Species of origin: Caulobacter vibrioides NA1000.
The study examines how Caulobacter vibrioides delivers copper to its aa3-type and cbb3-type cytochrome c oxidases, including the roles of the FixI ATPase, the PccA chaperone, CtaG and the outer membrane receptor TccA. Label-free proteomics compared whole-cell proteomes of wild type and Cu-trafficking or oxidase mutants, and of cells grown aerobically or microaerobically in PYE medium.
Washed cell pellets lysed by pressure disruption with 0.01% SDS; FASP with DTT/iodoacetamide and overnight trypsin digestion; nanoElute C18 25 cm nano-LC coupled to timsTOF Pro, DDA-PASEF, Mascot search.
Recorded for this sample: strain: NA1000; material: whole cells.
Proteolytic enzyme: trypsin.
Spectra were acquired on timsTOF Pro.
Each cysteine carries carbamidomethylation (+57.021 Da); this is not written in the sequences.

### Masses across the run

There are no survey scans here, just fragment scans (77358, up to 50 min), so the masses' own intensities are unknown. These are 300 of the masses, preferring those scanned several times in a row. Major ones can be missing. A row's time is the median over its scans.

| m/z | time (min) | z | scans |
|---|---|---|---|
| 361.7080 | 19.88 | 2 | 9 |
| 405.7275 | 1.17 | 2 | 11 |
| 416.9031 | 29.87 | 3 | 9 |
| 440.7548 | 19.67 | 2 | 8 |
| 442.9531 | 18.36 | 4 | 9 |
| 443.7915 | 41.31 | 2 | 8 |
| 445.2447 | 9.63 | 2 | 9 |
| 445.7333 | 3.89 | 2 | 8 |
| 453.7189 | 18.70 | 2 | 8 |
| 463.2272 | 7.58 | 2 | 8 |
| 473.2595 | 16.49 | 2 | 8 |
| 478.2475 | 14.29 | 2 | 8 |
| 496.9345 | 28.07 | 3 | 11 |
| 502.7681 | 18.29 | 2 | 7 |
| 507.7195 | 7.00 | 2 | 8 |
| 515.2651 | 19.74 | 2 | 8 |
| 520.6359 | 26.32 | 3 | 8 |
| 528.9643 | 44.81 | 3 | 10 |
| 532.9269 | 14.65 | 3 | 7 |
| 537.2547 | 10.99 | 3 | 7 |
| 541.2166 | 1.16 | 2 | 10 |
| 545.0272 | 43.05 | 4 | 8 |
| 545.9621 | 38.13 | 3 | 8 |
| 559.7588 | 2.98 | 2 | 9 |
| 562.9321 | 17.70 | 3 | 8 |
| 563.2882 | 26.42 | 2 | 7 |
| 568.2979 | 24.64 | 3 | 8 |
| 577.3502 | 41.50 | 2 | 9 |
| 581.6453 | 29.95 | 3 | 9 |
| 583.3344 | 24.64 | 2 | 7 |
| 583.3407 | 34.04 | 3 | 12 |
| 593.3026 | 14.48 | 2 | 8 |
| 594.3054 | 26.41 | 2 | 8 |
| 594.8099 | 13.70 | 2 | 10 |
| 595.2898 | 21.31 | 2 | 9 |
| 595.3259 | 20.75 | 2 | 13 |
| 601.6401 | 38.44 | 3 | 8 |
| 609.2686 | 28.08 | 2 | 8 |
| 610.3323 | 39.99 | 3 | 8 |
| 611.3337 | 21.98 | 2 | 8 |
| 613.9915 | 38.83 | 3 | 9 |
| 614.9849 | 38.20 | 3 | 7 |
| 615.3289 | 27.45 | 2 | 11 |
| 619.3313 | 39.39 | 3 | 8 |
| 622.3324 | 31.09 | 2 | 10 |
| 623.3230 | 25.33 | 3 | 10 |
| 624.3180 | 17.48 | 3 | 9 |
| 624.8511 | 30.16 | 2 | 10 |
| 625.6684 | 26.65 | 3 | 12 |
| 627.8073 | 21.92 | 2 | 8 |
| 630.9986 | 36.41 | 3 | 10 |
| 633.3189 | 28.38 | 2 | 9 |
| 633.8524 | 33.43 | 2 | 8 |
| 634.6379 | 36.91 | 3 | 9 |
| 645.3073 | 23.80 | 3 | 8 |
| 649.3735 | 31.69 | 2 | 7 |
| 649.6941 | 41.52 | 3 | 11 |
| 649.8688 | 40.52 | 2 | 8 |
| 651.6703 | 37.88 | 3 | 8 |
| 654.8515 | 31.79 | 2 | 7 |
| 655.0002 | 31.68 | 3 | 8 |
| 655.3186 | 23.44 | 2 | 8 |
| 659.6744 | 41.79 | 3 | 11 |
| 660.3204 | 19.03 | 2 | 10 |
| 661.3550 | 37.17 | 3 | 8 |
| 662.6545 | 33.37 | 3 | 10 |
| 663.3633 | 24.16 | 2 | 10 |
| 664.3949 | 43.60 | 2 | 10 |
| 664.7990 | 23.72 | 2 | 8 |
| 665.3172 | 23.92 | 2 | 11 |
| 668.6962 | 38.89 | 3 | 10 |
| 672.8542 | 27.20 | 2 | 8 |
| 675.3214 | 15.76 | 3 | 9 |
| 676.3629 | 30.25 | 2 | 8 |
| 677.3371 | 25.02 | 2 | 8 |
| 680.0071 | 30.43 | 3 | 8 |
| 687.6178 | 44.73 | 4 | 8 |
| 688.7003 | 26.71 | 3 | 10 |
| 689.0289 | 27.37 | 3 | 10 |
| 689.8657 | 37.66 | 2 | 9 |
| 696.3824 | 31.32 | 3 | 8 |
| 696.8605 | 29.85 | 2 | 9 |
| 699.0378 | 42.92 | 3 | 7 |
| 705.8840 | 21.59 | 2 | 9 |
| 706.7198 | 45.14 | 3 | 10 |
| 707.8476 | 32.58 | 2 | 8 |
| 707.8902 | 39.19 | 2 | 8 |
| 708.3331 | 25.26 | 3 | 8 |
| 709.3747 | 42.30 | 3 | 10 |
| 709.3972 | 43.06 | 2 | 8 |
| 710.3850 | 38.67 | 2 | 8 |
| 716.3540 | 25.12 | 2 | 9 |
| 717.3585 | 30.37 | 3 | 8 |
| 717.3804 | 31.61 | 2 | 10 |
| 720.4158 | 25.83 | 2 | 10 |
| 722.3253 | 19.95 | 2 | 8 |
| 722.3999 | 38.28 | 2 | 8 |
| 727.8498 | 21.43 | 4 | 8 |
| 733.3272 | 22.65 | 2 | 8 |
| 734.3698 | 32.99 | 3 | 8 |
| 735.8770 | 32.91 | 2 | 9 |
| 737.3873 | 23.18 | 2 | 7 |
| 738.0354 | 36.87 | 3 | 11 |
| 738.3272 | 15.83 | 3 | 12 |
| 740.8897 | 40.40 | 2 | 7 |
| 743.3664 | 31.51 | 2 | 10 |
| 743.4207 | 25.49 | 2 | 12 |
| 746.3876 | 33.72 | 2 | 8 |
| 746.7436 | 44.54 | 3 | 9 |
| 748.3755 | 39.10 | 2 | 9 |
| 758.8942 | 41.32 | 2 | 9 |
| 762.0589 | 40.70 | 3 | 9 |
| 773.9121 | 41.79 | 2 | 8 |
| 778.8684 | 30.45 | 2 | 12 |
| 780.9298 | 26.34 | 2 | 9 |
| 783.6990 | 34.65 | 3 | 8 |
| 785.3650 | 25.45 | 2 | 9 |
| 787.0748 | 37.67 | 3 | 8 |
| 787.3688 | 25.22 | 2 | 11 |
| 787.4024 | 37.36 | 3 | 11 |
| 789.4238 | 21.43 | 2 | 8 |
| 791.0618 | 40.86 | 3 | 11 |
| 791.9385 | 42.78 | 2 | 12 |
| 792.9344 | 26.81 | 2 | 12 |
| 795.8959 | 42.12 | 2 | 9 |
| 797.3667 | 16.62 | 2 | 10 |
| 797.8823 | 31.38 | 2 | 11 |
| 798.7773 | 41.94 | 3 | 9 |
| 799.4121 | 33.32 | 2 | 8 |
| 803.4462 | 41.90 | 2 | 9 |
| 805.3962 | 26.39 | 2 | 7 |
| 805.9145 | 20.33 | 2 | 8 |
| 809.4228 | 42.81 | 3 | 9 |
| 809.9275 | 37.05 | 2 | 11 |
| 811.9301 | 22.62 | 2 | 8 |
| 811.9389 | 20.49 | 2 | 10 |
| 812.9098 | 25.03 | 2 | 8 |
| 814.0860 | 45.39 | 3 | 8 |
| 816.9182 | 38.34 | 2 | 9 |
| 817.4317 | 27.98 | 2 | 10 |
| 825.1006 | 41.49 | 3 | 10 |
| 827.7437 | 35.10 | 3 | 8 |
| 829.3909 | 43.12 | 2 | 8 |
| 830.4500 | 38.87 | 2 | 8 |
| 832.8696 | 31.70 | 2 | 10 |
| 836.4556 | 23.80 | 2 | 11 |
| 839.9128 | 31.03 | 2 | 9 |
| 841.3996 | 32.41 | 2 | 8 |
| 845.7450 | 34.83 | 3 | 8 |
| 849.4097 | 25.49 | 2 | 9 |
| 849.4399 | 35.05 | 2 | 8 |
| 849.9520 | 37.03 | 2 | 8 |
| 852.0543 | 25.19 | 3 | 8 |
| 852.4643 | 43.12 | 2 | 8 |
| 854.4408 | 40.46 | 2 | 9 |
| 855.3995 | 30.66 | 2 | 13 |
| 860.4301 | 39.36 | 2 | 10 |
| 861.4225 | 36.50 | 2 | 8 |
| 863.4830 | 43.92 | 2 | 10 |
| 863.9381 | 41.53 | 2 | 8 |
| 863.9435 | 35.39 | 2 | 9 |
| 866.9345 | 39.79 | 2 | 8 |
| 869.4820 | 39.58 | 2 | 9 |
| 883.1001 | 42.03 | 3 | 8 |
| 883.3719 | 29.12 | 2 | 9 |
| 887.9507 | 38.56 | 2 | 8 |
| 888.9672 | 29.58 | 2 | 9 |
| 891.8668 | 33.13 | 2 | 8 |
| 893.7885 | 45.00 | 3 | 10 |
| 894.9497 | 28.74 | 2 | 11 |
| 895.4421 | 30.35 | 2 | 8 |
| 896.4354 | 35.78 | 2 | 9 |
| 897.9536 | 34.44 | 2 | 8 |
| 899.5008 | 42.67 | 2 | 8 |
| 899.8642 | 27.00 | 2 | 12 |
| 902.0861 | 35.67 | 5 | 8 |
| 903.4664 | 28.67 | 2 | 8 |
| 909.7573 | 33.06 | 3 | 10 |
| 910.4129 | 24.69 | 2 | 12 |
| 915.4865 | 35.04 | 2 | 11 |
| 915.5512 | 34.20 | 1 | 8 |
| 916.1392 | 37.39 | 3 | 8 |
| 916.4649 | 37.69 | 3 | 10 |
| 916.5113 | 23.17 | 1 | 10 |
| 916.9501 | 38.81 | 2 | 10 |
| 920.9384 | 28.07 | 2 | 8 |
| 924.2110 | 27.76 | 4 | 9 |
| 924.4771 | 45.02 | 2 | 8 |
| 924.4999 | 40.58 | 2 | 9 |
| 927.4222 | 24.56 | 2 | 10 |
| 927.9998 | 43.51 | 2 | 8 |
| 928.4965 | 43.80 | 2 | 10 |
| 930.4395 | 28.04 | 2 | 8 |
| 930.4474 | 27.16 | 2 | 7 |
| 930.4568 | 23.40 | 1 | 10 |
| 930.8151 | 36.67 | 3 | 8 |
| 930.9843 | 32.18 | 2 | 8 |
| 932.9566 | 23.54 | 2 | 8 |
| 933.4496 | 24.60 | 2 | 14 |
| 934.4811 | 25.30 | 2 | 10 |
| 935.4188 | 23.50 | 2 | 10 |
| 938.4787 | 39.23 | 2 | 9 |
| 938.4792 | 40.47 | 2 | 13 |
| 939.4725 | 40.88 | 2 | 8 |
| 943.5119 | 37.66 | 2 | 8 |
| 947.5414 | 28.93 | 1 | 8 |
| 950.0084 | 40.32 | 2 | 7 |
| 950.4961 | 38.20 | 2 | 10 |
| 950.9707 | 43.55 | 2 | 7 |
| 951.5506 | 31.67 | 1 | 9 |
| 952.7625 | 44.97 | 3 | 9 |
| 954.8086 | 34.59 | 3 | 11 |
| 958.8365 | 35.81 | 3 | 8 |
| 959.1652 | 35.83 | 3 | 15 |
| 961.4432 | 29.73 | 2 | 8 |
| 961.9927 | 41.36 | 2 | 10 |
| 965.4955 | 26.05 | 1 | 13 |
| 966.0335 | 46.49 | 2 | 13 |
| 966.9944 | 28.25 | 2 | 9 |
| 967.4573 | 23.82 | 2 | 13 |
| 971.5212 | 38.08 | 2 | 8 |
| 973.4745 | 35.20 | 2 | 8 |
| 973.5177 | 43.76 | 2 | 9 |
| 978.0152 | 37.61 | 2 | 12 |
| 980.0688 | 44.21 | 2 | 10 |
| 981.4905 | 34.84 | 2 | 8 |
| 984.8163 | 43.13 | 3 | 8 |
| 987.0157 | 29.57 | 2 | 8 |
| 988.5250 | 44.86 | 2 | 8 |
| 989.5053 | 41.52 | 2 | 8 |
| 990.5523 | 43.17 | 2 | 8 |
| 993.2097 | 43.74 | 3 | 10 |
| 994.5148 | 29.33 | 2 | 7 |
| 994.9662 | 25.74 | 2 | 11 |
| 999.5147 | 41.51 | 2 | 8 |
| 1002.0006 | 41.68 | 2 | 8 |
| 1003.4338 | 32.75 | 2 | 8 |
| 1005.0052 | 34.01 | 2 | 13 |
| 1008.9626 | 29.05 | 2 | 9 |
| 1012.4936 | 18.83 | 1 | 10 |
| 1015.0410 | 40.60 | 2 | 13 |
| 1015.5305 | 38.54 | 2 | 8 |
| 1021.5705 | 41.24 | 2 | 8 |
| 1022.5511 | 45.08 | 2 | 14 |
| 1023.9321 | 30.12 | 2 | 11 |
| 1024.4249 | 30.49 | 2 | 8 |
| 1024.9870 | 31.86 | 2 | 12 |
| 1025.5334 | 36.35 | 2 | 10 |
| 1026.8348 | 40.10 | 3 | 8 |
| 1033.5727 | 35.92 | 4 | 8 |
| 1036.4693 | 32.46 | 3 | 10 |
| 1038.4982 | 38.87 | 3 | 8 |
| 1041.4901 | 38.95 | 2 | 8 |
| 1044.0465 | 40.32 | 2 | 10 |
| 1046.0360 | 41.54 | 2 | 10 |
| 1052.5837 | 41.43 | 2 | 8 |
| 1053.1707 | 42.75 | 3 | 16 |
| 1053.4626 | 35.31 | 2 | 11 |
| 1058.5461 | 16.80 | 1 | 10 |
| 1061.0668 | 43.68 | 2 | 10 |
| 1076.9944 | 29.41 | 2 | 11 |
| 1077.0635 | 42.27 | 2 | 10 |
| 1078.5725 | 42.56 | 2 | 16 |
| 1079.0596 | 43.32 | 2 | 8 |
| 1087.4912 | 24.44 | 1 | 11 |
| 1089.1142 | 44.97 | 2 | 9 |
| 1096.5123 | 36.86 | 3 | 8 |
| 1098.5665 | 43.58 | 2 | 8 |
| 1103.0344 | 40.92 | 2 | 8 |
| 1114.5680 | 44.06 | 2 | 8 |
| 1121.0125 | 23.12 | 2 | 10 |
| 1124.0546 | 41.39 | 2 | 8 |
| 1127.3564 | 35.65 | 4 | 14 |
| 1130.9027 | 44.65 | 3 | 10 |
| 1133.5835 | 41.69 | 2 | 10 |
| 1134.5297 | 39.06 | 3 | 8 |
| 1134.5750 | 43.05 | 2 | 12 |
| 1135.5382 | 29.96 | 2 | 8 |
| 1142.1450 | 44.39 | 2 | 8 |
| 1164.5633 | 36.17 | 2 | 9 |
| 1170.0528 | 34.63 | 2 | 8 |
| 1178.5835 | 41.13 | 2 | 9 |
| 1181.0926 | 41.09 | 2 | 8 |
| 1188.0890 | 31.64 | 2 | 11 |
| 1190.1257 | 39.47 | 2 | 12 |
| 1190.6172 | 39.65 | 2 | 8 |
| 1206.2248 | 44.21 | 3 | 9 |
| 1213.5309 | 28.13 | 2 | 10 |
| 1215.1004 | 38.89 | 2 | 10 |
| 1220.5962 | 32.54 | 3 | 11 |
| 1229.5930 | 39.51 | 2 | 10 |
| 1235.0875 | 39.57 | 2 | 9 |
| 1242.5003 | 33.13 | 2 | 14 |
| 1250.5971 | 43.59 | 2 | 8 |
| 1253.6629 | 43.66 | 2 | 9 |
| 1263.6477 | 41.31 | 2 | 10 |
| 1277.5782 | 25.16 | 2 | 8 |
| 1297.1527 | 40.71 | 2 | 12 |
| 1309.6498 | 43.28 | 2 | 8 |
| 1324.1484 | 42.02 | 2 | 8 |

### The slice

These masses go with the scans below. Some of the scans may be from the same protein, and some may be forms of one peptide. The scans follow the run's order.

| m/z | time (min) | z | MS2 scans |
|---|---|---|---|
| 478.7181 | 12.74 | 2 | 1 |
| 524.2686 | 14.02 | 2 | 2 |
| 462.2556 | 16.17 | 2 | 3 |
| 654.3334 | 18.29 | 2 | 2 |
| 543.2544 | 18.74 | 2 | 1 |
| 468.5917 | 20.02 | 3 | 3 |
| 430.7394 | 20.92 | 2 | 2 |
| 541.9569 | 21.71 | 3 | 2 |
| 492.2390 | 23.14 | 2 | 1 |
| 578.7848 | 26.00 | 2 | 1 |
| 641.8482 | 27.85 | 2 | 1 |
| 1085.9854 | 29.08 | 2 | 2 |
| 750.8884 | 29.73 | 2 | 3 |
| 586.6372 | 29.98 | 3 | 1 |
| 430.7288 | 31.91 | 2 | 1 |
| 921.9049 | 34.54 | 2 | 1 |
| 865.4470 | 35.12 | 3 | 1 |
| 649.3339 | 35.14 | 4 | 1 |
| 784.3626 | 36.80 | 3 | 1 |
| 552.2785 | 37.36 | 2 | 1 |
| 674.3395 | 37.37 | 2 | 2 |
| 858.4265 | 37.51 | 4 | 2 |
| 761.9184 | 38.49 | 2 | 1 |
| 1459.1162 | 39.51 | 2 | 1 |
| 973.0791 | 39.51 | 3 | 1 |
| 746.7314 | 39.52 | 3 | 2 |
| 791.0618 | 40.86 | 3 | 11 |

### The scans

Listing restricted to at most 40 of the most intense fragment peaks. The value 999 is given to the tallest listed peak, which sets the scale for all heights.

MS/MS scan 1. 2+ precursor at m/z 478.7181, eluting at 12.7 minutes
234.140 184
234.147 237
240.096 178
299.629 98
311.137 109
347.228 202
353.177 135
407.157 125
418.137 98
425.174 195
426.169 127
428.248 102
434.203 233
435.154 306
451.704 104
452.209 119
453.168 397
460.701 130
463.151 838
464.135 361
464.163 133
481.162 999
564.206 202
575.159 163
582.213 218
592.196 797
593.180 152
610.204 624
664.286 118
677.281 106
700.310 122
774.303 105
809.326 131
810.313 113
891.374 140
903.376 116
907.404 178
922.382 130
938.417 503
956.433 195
What it could be:
1. HEADELDK [40%]
Labelled peaks: 453.17 (b4+), 564.21 (b5-H2O+), 582.21 (b5+), 677.28 (b6-H2O+), 810.31 (b7+), 956.43 (p+)

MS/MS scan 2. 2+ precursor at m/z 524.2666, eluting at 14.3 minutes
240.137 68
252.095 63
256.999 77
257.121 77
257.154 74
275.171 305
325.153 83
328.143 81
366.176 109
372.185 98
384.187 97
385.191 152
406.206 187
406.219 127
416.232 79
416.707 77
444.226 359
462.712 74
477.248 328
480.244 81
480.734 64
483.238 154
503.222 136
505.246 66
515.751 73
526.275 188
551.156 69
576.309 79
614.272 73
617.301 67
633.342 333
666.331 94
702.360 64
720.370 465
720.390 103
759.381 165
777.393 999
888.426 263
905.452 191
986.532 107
What it could be:
1. AAGSGRAGTGSR [60%]
Labelled peaks: 385.19 (b10-NH3++), 444.23 (y10-H2O++), 477.25 (y5+), 480.24 (y11-NH3++), 483.24 (b6-NH3+), 515.75 (p-NH3++), 888.43 (y10-NH3+), 905.45 (y10+)

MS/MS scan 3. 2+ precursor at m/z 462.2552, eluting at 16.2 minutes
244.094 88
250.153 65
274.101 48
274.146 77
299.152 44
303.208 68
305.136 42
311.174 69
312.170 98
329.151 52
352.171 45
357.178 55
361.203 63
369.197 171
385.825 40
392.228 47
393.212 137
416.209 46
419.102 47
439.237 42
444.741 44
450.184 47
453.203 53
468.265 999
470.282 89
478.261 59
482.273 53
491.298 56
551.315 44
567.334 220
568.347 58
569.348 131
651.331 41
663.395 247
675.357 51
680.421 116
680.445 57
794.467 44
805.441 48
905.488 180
What it could be:
1. ENLVVHGR [99%]
Labelled peaks: 244.09 (b2+), 352.17 (y3-NH3+), 357.18 (b3+), 369.20 (y3+), 468.27 (y4+), 567.33 (y5+), 663.40 (y6-NH3+), 675.36 (b6-NH3+), 680.42 (y6+), 794.47 (y7+)

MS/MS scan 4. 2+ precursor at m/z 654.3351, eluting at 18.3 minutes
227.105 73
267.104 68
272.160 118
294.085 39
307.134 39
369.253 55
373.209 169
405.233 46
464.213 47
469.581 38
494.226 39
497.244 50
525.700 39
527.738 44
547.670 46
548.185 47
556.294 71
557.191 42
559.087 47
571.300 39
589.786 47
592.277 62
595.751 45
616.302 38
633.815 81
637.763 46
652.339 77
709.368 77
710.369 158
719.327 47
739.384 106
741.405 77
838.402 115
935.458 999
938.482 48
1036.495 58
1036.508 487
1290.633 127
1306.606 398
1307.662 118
What it could be:
1. SALTPEGPAEHAK [90%]
Labelled peaks: 227.11 (int(PE)), 272.16 (b3+), 373.21 (b4+), 652.34 (y6+), 709.37 (y7+), 838.40 (y8+), 935.46 (y9+), 1036.51 (y10+), 1307.66 (p+)

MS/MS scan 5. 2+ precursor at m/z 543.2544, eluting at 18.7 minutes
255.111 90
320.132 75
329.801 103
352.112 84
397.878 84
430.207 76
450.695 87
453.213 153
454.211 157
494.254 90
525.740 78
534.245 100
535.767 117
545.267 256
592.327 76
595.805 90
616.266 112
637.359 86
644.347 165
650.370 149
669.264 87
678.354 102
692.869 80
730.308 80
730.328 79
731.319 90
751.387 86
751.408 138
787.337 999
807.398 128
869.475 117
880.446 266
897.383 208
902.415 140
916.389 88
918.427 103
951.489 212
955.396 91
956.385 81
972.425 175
What it could be:
1. LGQGGGYYDR [99%]
Labelled peaks: 453.21 (y3+), 534.25 (p-H2O++), 616.27 (y4+), 730.31 (y6+), 787.34 (y7+), 897.38 (y8-H2O+), 955.40 (y9-NH3+), 972.43 (y9+)

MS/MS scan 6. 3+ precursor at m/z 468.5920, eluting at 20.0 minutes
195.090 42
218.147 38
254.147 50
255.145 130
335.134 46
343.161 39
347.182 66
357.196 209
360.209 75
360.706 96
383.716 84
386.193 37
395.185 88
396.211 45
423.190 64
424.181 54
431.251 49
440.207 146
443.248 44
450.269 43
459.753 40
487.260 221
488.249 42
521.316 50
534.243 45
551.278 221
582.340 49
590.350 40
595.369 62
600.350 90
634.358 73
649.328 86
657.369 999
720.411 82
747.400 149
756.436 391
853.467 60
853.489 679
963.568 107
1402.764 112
What it could be:
1. HGPMKPVGLTNPR [99%]
Labelled peaks: 195.09 (b2+), 255.15 (y2-NH3+), 357.20 (int(PMK)), 487.26 (y4+), 534.24 (b5-NH3+), 551.28 (b5+), 582.34 (y5-H2O+), 600.35 (y5+), 657.37 (y6+), 747.40 (b7+), 756.44 (y7+), 853.49 (y8+), 963.57 (y9-H2O+)

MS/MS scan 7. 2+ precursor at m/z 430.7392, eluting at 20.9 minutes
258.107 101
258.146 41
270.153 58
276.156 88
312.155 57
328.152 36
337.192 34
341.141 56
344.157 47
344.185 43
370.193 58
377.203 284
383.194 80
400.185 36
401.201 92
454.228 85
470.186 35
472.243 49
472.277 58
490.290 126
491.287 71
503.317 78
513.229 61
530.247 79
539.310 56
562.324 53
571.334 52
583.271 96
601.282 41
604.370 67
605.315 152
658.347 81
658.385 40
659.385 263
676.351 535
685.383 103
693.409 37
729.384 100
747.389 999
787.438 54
What it could be:
1. IAADLTEK [99%]
Labelled peaks: 258.11 (int(AAD)), 258.15 (y2-H2O+), 276.16 (y2+), 377.20 (y3+), 401.20 (int(ADLT)), 472.28 (y4-H2O+), 490.29 (y4+), 605.32 (y5+), 658.35 (y6-H2O+), 676.35 (y6+), 729.38 (y7-H2O+), 747.39 (y7+)

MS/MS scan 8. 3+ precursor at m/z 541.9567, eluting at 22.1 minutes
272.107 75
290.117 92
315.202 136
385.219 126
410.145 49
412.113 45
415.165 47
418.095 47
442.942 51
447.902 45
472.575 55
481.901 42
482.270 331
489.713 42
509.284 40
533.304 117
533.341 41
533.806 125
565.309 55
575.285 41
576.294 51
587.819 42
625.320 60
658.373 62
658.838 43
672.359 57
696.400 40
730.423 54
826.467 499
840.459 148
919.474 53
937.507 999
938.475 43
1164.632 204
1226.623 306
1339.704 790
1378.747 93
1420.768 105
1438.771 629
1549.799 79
What it could be: no reliable match

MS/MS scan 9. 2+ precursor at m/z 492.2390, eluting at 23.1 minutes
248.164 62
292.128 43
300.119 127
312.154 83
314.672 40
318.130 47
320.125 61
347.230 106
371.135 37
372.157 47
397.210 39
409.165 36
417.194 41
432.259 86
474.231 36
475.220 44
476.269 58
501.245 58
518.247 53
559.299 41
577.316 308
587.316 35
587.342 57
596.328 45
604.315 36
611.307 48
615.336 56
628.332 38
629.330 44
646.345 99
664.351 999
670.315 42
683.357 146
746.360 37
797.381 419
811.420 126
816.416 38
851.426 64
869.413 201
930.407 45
What it could be:
1. DGFSTEVTK [99%]
Labelled peaks: 248.16 (y2+), 292.13 (a3+), 300.12 (int(STE-H2O)), 318.13 (int(STE)), 320.13 (b3+), 347.23 (y3+), 397.21 (y7-H2O++), 476.27 (y4+), 577.32 (y5+), 646.35 (y6-H2O+), 664.35 (y6+), 811.42 (y7+), 851.43 (y8-NH3+)

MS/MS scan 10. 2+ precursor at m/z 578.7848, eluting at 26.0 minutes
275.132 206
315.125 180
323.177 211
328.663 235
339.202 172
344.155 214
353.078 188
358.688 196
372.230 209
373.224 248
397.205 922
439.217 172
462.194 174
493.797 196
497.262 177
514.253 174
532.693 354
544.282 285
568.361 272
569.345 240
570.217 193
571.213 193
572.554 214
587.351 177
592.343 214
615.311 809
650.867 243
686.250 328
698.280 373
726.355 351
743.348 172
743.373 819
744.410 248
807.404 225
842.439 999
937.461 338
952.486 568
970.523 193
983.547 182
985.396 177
What it could be:
1. GEQVQAFSYK [99%]
Labelled peaks: 315.13 (b3+), 397.21 (y3+), 544.28 (y4+), 615.31 (y5+), 726.36 (y6-NH3+), 743.35 (b7-NH3+), 743.37 (y6+), 842.44 (y7+), 952.49 (y8-H2O+)

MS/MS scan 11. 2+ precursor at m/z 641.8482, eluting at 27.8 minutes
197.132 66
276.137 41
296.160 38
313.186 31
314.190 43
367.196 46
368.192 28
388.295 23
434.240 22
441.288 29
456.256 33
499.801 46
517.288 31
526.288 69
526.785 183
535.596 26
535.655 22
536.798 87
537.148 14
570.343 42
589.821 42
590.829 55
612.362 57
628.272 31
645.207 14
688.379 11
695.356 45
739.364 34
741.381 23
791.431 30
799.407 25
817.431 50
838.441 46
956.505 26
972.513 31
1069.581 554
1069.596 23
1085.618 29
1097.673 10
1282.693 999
What it could be:
1. NVPGVADLADRR [90%]
Labelled peaks: 314.19 (y2-NH3+), 368.19 (b4+), 456.26 (int(LADR)), 517.29 (y4+), 526.29 (y10-H2O++), 526.79 (y10-NH3++), 612.36 (y5-H2O+), 799.41 (y7-NH3+), 972.51 (y9+), 1069.58 (y10+), 1282.69 (p+)

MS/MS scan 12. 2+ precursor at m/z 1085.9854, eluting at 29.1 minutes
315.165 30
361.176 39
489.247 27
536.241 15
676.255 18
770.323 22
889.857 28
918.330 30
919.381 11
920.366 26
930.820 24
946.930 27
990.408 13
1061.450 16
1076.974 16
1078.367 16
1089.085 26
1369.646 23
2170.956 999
What it could be:
1. YDKEGPGGDAAAYINCPMNK [90%]
Labelled peaks: 489.25 (y4+), 536.24 (b4+), 919.38 (b9+), 946.93 (y18++), 990.41 (b10+), 1061.45 (b11+), 1076.97 (p-H2O++), 2170.96 (p+)

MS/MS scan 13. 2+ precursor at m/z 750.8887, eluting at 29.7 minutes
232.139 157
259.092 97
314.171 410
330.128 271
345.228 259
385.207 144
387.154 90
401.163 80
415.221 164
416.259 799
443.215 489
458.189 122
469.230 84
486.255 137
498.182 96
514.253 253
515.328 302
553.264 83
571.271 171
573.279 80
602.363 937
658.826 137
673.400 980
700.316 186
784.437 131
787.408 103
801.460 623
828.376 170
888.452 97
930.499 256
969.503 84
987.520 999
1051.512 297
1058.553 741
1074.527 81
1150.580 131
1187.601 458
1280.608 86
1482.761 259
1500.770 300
What it could be:
1. ALEEAGEQASVALGR [99%]
Labelled peaks: 232.14 (y2+), 259.09 (int(EE)), 314.17 (b3+), 330.13 (int(EEA)), 345.23 (y3+), 387.15 (int(EEAG)), 415.22 (a4+), 416.26 (y4+), 443.22 (b4+), 486.26 (a5+), 514.25 (b5+), 515.33 (y5+), 553.26 (b6-H2O+), 571.27 (b6+), 602.36 (y6+), 658.83 (y13++), 673.40 (y7+), 700.32 (b7+), 784.44 (y8-NH3+), 801.46 (y8+), 828.38 (b8+), 930.50 (y9+), 969.50 (y10-H2O+), 987.52 (y10+), 1058.55 (y11+), 1187.60 (y12+), 1500.77 (p+)

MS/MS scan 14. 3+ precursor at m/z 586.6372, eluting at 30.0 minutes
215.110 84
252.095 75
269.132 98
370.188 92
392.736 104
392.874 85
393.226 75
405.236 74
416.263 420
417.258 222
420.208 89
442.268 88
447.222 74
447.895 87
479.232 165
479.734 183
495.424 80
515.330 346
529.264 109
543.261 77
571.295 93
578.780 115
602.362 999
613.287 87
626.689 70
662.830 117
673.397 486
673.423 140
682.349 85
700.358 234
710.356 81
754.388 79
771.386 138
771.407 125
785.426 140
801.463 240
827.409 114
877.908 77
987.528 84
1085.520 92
Relative to scan 13, this peptide measures about 257.13 Da heavier. The peaks in common include scan 13's y4+, y5+, y6+, y7+, y8+ and y10+. Shifted by that mass: that scan's b4+ to 700.36 (b6+ here), b5+ to 771.39 (b7+ here), b8+ to 1085.52 (b10+ here).
What it could be:
1. EKALEEAGEQASVALGR [99%]
Labelled peaks: 416.26 (y4+), 442.27 (b4+), 479.23 (b9++), 479.73 (b9++ iso1), 515.33 (y5+), 543.26 (b10++), 578.78 (b11++), 602.36 (y6+), 613.29 (b12-H2O++), 662.83 (b13-H2O++), 673.40 (y7+), 682.35 (b6-H2O+), 700.36 (b6+), 771.39 (b7+), 801.46 (y8+), 987.53 (y10+), 1085.52 (b10+)

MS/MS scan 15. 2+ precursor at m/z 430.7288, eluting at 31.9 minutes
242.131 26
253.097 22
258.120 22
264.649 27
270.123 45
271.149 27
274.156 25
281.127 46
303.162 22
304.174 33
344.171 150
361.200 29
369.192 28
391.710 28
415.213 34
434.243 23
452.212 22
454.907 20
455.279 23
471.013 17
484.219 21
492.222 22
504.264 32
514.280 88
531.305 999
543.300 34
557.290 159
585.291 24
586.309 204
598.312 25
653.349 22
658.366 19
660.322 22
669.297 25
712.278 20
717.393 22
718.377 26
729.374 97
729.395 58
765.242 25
What it could be: unknown

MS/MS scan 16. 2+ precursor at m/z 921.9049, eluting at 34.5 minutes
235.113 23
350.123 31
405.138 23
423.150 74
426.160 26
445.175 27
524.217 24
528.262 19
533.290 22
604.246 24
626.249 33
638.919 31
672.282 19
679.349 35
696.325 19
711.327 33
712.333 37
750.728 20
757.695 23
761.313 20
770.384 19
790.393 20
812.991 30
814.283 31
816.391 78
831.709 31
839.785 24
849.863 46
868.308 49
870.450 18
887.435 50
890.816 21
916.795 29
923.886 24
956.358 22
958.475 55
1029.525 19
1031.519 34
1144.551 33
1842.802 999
What it could be:
1. SGYDFEDAAAHEEFVR [99%]
Labelled peaks: 405.14 (b4-H2O+), 423.15 (b4+), 679.35 (y5+), 814.28 (b7+), 816.39 (y6+), 849.86 (y14++), 887.44 (y7+), 956.36 (b9+), 958.48 (y8+), 1029.53 (y9+), 1144.55 (y10+)

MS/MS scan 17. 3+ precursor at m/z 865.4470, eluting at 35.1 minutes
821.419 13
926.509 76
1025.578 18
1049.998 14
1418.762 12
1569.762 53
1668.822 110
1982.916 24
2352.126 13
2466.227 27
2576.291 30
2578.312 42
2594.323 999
What it could be:
1. KLGSLIMSCADQHQVPAGGALAVDR [60%]
Labelled peaks: 926.51 (y10+), 1025.58 (y11+), 1418.76 (y14+), 1569.76 (b14+), 1668.82 (b15+), 1982.92 (y19+), 2466.23 (y24+), 2594.32 (p+)

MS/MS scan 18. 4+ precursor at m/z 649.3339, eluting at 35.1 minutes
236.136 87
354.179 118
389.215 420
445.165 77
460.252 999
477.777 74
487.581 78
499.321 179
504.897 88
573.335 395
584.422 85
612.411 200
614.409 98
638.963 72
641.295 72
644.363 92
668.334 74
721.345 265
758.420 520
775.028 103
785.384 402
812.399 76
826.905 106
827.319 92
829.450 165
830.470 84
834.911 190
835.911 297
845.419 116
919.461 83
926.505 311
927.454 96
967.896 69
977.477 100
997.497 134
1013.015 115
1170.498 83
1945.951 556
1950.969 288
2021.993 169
What it could be:
1. KLGSLIMSCADQHQVPAGGALAVDR [99%]
Labelled peaks: 354.18 (int(PAGGA)), 389.22 (y3+), 460.25 (y4+), 499.32 (b5+), 573.34 (y5+), 612.41 (b6+), 644.36 (y6+), 721.35 (b13++), 758.42 (y8+), 785.38 (b14++), 829.45 (y9+), 830.47 (b8+), 834.91 (b15++), 926.51 (y10+), 1950.97 (b19+), 2021.99 (b20+)

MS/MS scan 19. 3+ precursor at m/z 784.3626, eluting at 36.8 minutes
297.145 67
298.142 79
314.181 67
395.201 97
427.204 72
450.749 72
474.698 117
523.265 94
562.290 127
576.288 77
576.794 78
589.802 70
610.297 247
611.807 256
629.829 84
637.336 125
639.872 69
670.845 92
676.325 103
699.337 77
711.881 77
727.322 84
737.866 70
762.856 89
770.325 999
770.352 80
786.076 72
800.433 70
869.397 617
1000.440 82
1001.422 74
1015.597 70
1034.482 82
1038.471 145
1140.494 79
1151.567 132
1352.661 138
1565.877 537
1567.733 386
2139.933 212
What it could be:
1. VITDAHQTDGLAEMVCSNSFR [90%]
Labelled peaks: 523.27 (y4+), 576.29 (b11++), 576.79 (b11++ iso1), 610.30 (y5+), 611.81 (b12++), 637.34 (b6+), 676.33 (b13++), 770.33 (y6+), 869.40 (y7+), 1000.44 (y8+), 1038.47 (b10+), 1151.57 (b11+)

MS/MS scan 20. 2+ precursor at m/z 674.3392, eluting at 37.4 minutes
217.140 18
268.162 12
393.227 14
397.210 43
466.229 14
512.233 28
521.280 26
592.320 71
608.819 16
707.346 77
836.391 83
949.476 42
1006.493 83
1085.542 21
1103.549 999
What it could be:
1. MIPGLEDAQFAR [99%]
Labelled peaks: 217.14 (a2+), 393.23 (y3+), 397.21 (int(PGLE)), 466.23 (y8-H2O++), 512.23 (int(PGLED)), 521.28 (y4+), 592.32 (y5+), 608.82 (y11++), 707.35 (y6+), 836.39 (y7+), 949.48 (y8+), 1006.49 (y9+), 1085.54 (y10-H2O+), 1103.55 (y10+)

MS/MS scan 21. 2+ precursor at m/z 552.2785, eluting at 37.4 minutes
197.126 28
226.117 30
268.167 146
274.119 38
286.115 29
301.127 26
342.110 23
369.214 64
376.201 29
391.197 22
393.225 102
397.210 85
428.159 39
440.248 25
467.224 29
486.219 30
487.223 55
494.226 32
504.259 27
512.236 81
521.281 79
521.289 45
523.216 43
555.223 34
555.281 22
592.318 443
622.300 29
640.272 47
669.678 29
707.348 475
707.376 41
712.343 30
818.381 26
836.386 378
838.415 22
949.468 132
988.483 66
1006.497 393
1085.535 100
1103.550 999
Against scan 20, the neutral mass is about 244.12 Da lighter. The peaks in common include that scan's y3+, y4+, y5+, y6+, y7+, y8+ and y9+.
What it could be:
1. PGLEDAQFAR [99%]
Labelled peaks: 268.17 (b3+), 369.21 (a4+), 376.20 (y3-NH3+), 393.23 (y3+), 397.21 (b4+), 494.23 (b5-H2O+), 504.26 (y4-NH3+), 512.24 (b5+), 521.28 (y4+), 592.32 (y5+), 707.35 (y6+), 818.38 (y7-H2O+), 836.39 (y7+), 949.47 (y8+), 988.48 (y9-H2O+), 1006.50 (y9+), 1103.55 (p+)

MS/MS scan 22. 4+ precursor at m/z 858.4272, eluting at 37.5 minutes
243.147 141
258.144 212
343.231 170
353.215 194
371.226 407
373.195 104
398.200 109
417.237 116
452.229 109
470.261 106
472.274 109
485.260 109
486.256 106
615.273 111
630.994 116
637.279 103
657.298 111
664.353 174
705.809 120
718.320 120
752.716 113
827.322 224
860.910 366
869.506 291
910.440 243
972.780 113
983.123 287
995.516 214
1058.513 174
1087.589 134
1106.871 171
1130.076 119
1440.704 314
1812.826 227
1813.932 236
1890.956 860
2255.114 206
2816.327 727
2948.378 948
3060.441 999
What it could be:
1. LGSLIMSCADQHQVPAGGALAVDRDGFSTEVTK [90%]
Labelled peaks: 258.14 (b3+), 343.23 (a4+), 353.22 (b4-H2O+), 371.23 (b4+), 630.99 (y19+++), 657.30 (b12++), 664.35 (y6+), 910.44 (y26+++), 983.12 (y28+++), 995.52 (y20++), 1058.51 (y30+++), 1890.96 (y19+), 2255.11 (y22+), 2816.33 (y27+), 3060.44 (y29+)

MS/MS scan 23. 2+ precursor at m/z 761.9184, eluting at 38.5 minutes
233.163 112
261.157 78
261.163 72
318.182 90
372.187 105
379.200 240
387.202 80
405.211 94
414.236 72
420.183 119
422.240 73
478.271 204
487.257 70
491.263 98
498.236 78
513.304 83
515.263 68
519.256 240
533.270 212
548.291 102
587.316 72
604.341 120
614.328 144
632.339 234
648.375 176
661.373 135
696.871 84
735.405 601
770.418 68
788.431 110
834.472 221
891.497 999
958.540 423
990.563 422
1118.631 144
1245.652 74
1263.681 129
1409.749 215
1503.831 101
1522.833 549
What it could be:
1. IFGSQVGVSGIVMTK [99%]
Labelled peaks: 233.16 (a2+), 261.16 (b2+), 318.18 (b3+), 372.19 (int(GSQV)), 379.20 (y3+), 387.20 (b4-H2O+), 405.21 (b4+), 478.27 (y4+), 515.26 (b5-H2O+), 533.27 (b5+), 604.34 (a6+), 614.33 (b6-H2O+), 632.34 (b6+), 648.38 (y6+), 696.87 (y14-NH3++), 735.41 (y7+), 770.42 (b8-H2O+), 788.43 (b8+), 834.47 (y8+), 891.50 (y9+), 990.56 (y10+), 1118.63 (y11+), 1245.65 (y13-NH3+), 1409.75 (y14+), 1522.83 (p+)

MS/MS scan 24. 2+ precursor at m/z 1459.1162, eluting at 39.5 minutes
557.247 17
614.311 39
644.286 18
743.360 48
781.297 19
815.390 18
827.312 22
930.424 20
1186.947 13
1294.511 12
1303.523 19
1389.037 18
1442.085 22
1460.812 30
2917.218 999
What it could be:
1. AALGDESVANDLHAPGDDDDLFEDSEEA [60%]
Labelled peaks: 557.25 (b6+), 644.29 (b7+), 743.36 (b8+), 1294.51 (y24-NH3++), 2917.22 (p+)

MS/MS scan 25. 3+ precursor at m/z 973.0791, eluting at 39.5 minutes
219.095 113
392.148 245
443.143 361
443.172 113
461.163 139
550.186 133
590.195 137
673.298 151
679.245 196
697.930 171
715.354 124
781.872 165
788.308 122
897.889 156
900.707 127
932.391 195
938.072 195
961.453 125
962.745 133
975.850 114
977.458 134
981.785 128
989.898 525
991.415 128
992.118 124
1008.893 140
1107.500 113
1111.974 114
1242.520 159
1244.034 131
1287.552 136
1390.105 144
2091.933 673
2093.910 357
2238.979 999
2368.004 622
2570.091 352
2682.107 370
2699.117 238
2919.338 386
What it could be:
1. AALGDESVANDLHAPGDDDDLFEDSEEA [90%]
Labelled peaks: 219.10 (y2+), 679.25 (y6+), 932.39 (b19++), 989.90 (b20++), 2091.93 (b21+), 2238.98 (b22+), 2368.00 (b23+), 2570.09 (b25+), 2682.11 (b26-NH3+), 2699.12 (b26+)

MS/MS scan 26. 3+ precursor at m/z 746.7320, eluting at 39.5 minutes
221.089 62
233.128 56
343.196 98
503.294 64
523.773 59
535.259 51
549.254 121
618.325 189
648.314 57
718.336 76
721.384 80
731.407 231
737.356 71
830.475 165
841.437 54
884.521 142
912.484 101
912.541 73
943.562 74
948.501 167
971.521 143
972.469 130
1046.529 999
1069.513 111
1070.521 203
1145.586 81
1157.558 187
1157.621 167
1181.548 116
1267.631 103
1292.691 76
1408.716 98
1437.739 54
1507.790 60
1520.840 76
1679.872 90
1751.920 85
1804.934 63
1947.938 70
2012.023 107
What it could be:
1. KVDPDYPHETLLVLDATVGR [90%]
Labelled peaks: 343.20 (b3+), 503.29 (y5+), 618.33 (y6+), 648.31 (b11++), 718.34 (b6+), 731.41 (y7+), 830.48 (y8+), 943.56 (y9+), 948.50 (y17++), 1046.53 (y19-H2O++), 1408.72 (b12+), 1507.79 (b13+), 1520.84 (y14+)

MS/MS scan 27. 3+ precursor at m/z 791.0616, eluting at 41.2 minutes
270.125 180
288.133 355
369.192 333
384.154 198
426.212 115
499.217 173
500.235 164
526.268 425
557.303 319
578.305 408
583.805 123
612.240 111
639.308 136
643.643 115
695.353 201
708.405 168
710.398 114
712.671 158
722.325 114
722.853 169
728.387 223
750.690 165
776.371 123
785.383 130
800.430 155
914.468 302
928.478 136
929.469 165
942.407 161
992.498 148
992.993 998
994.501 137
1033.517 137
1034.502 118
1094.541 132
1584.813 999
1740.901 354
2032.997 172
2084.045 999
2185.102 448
What it could be: no peptide assigned

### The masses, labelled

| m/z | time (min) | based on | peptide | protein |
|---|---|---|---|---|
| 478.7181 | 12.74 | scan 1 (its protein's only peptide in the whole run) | HEADELDK (only a guess) | Methyl-accepting chemotaxis protein (A0A0H3CDC1), if the peptide is right (rests on one peptide) |
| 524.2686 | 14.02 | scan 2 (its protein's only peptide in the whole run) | AAGSGRAGTGSR (uncertain) | Uncharacterized protein (A0A0H3C8E3), if the peptide is right (rests on one peptide) |
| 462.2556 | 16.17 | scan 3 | ENLVVHGR | Serine protease (A0A290MNX5) |
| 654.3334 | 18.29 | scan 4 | SALTPEGPAEHAK | cspD |
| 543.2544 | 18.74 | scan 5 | LGQGGGYYDR | 5-formyltetrahydrofolate cyclo-ligase (A0A0H3CBD3) |
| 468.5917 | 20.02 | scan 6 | HGPMKPVGLTNPR | trmFO |
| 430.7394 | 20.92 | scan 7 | IAADLTEK | ftsY |
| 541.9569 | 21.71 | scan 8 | unknown | - |
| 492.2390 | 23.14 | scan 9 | DGFSTEVTK | trmFO |
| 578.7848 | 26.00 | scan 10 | GEQVQAFSYK | Conserved hypothetical membrane protein (A0A0H3CAP1) |
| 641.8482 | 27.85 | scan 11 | NVPGVADLADRR | ER-bound oxygenase mpaB/mpaB'/Rubber oxygenase catalytic domain-containing protein (A0A0H3C887) |
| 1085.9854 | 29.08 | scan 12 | YDKEGPGGDAAAYINCPMNK | trmFO |
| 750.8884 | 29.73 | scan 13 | ALEEAGEQASVALGR | Uncharacterized protein (A0A0H3CD23) |
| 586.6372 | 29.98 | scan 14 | EKALEEAGEQASVALGR | Uncharacterized protein (A0A0H3CD23) |
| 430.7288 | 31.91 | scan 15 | unknown | - |
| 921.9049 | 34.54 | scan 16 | SGYDFEDAAAHEEFVR | cspD |
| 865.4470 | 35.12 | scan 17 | KLGSLIMSCADQHQVPAGGALAVDR (uncertain) | trmFO, if the peptide is right |
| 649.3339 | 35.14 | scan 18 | KLGSLIMSCADQHQVPAGGALAVDR | trmFO |
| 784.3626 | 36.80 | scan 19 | VITDAHQTDGLAEMVCSNSFR | trmFO |
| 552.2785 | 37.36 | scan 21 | PGLEDAQFAR | trmFO |
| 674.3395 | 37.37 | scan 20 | MIPGLEDAQFAR | trmFO |
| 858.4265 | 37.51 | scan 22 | LGSLIMSCADQHQVPAGGALAVDRDGFSTEVTK | trmFO |
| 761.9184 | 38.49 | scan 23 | IFGSQVGVSGIVMTK | ftsY |
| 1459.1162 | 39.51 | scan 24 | AALGDESVANDLHAPGDDDDLFEDSEEA (uncertain) | Uncharacterized protein (A0A0H3CD23), if the peptide is right |
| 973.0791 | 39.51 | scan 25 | AALGDESVANDLHAPGDDDDLFEDSEEA | Uncharacterized protein (A0A0H3CD23) |
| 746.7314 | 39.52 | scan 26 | KVDPDYPHETLLVLDATVGR | ftsY |
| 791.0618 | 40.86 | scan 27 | unknown | - |

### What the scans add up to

- Scans 4 and 16: 2 peptides of Cold shock protein cspD (cspD, A0A0H3C7D5). These scans cover residues 2-17 and 120-132 of its 196 residues.
- Scans 6, 9, 12, 18, 19, 20, 21 and 22: 8 peptides of Methylenetetrahydrofolate--tRNA-(uracil-5-)-methyltransferase TrmFO (trmFO, Q9A566). These scans cover residues 47-67, 85-118, 200-219, 265-277 and 319-330 of its 474 residues. Scan 17 may belong here too.
- Scans 7, 23 and 26: 3 peptides of Signal recognition particle receptor FtsY (ftsY, A0A0H3CEE0). These scans cover residues 129-136, 222-241 and 249-263 of its 313 residues.
- Scans 13, 14 and 25: 3 peptides of Uncharacterized protein (CCNA_03357, A0A0H3CD23). These scans cover residues 77-93 and 100-127 of its 127 residues. Scan 24 may belong here too.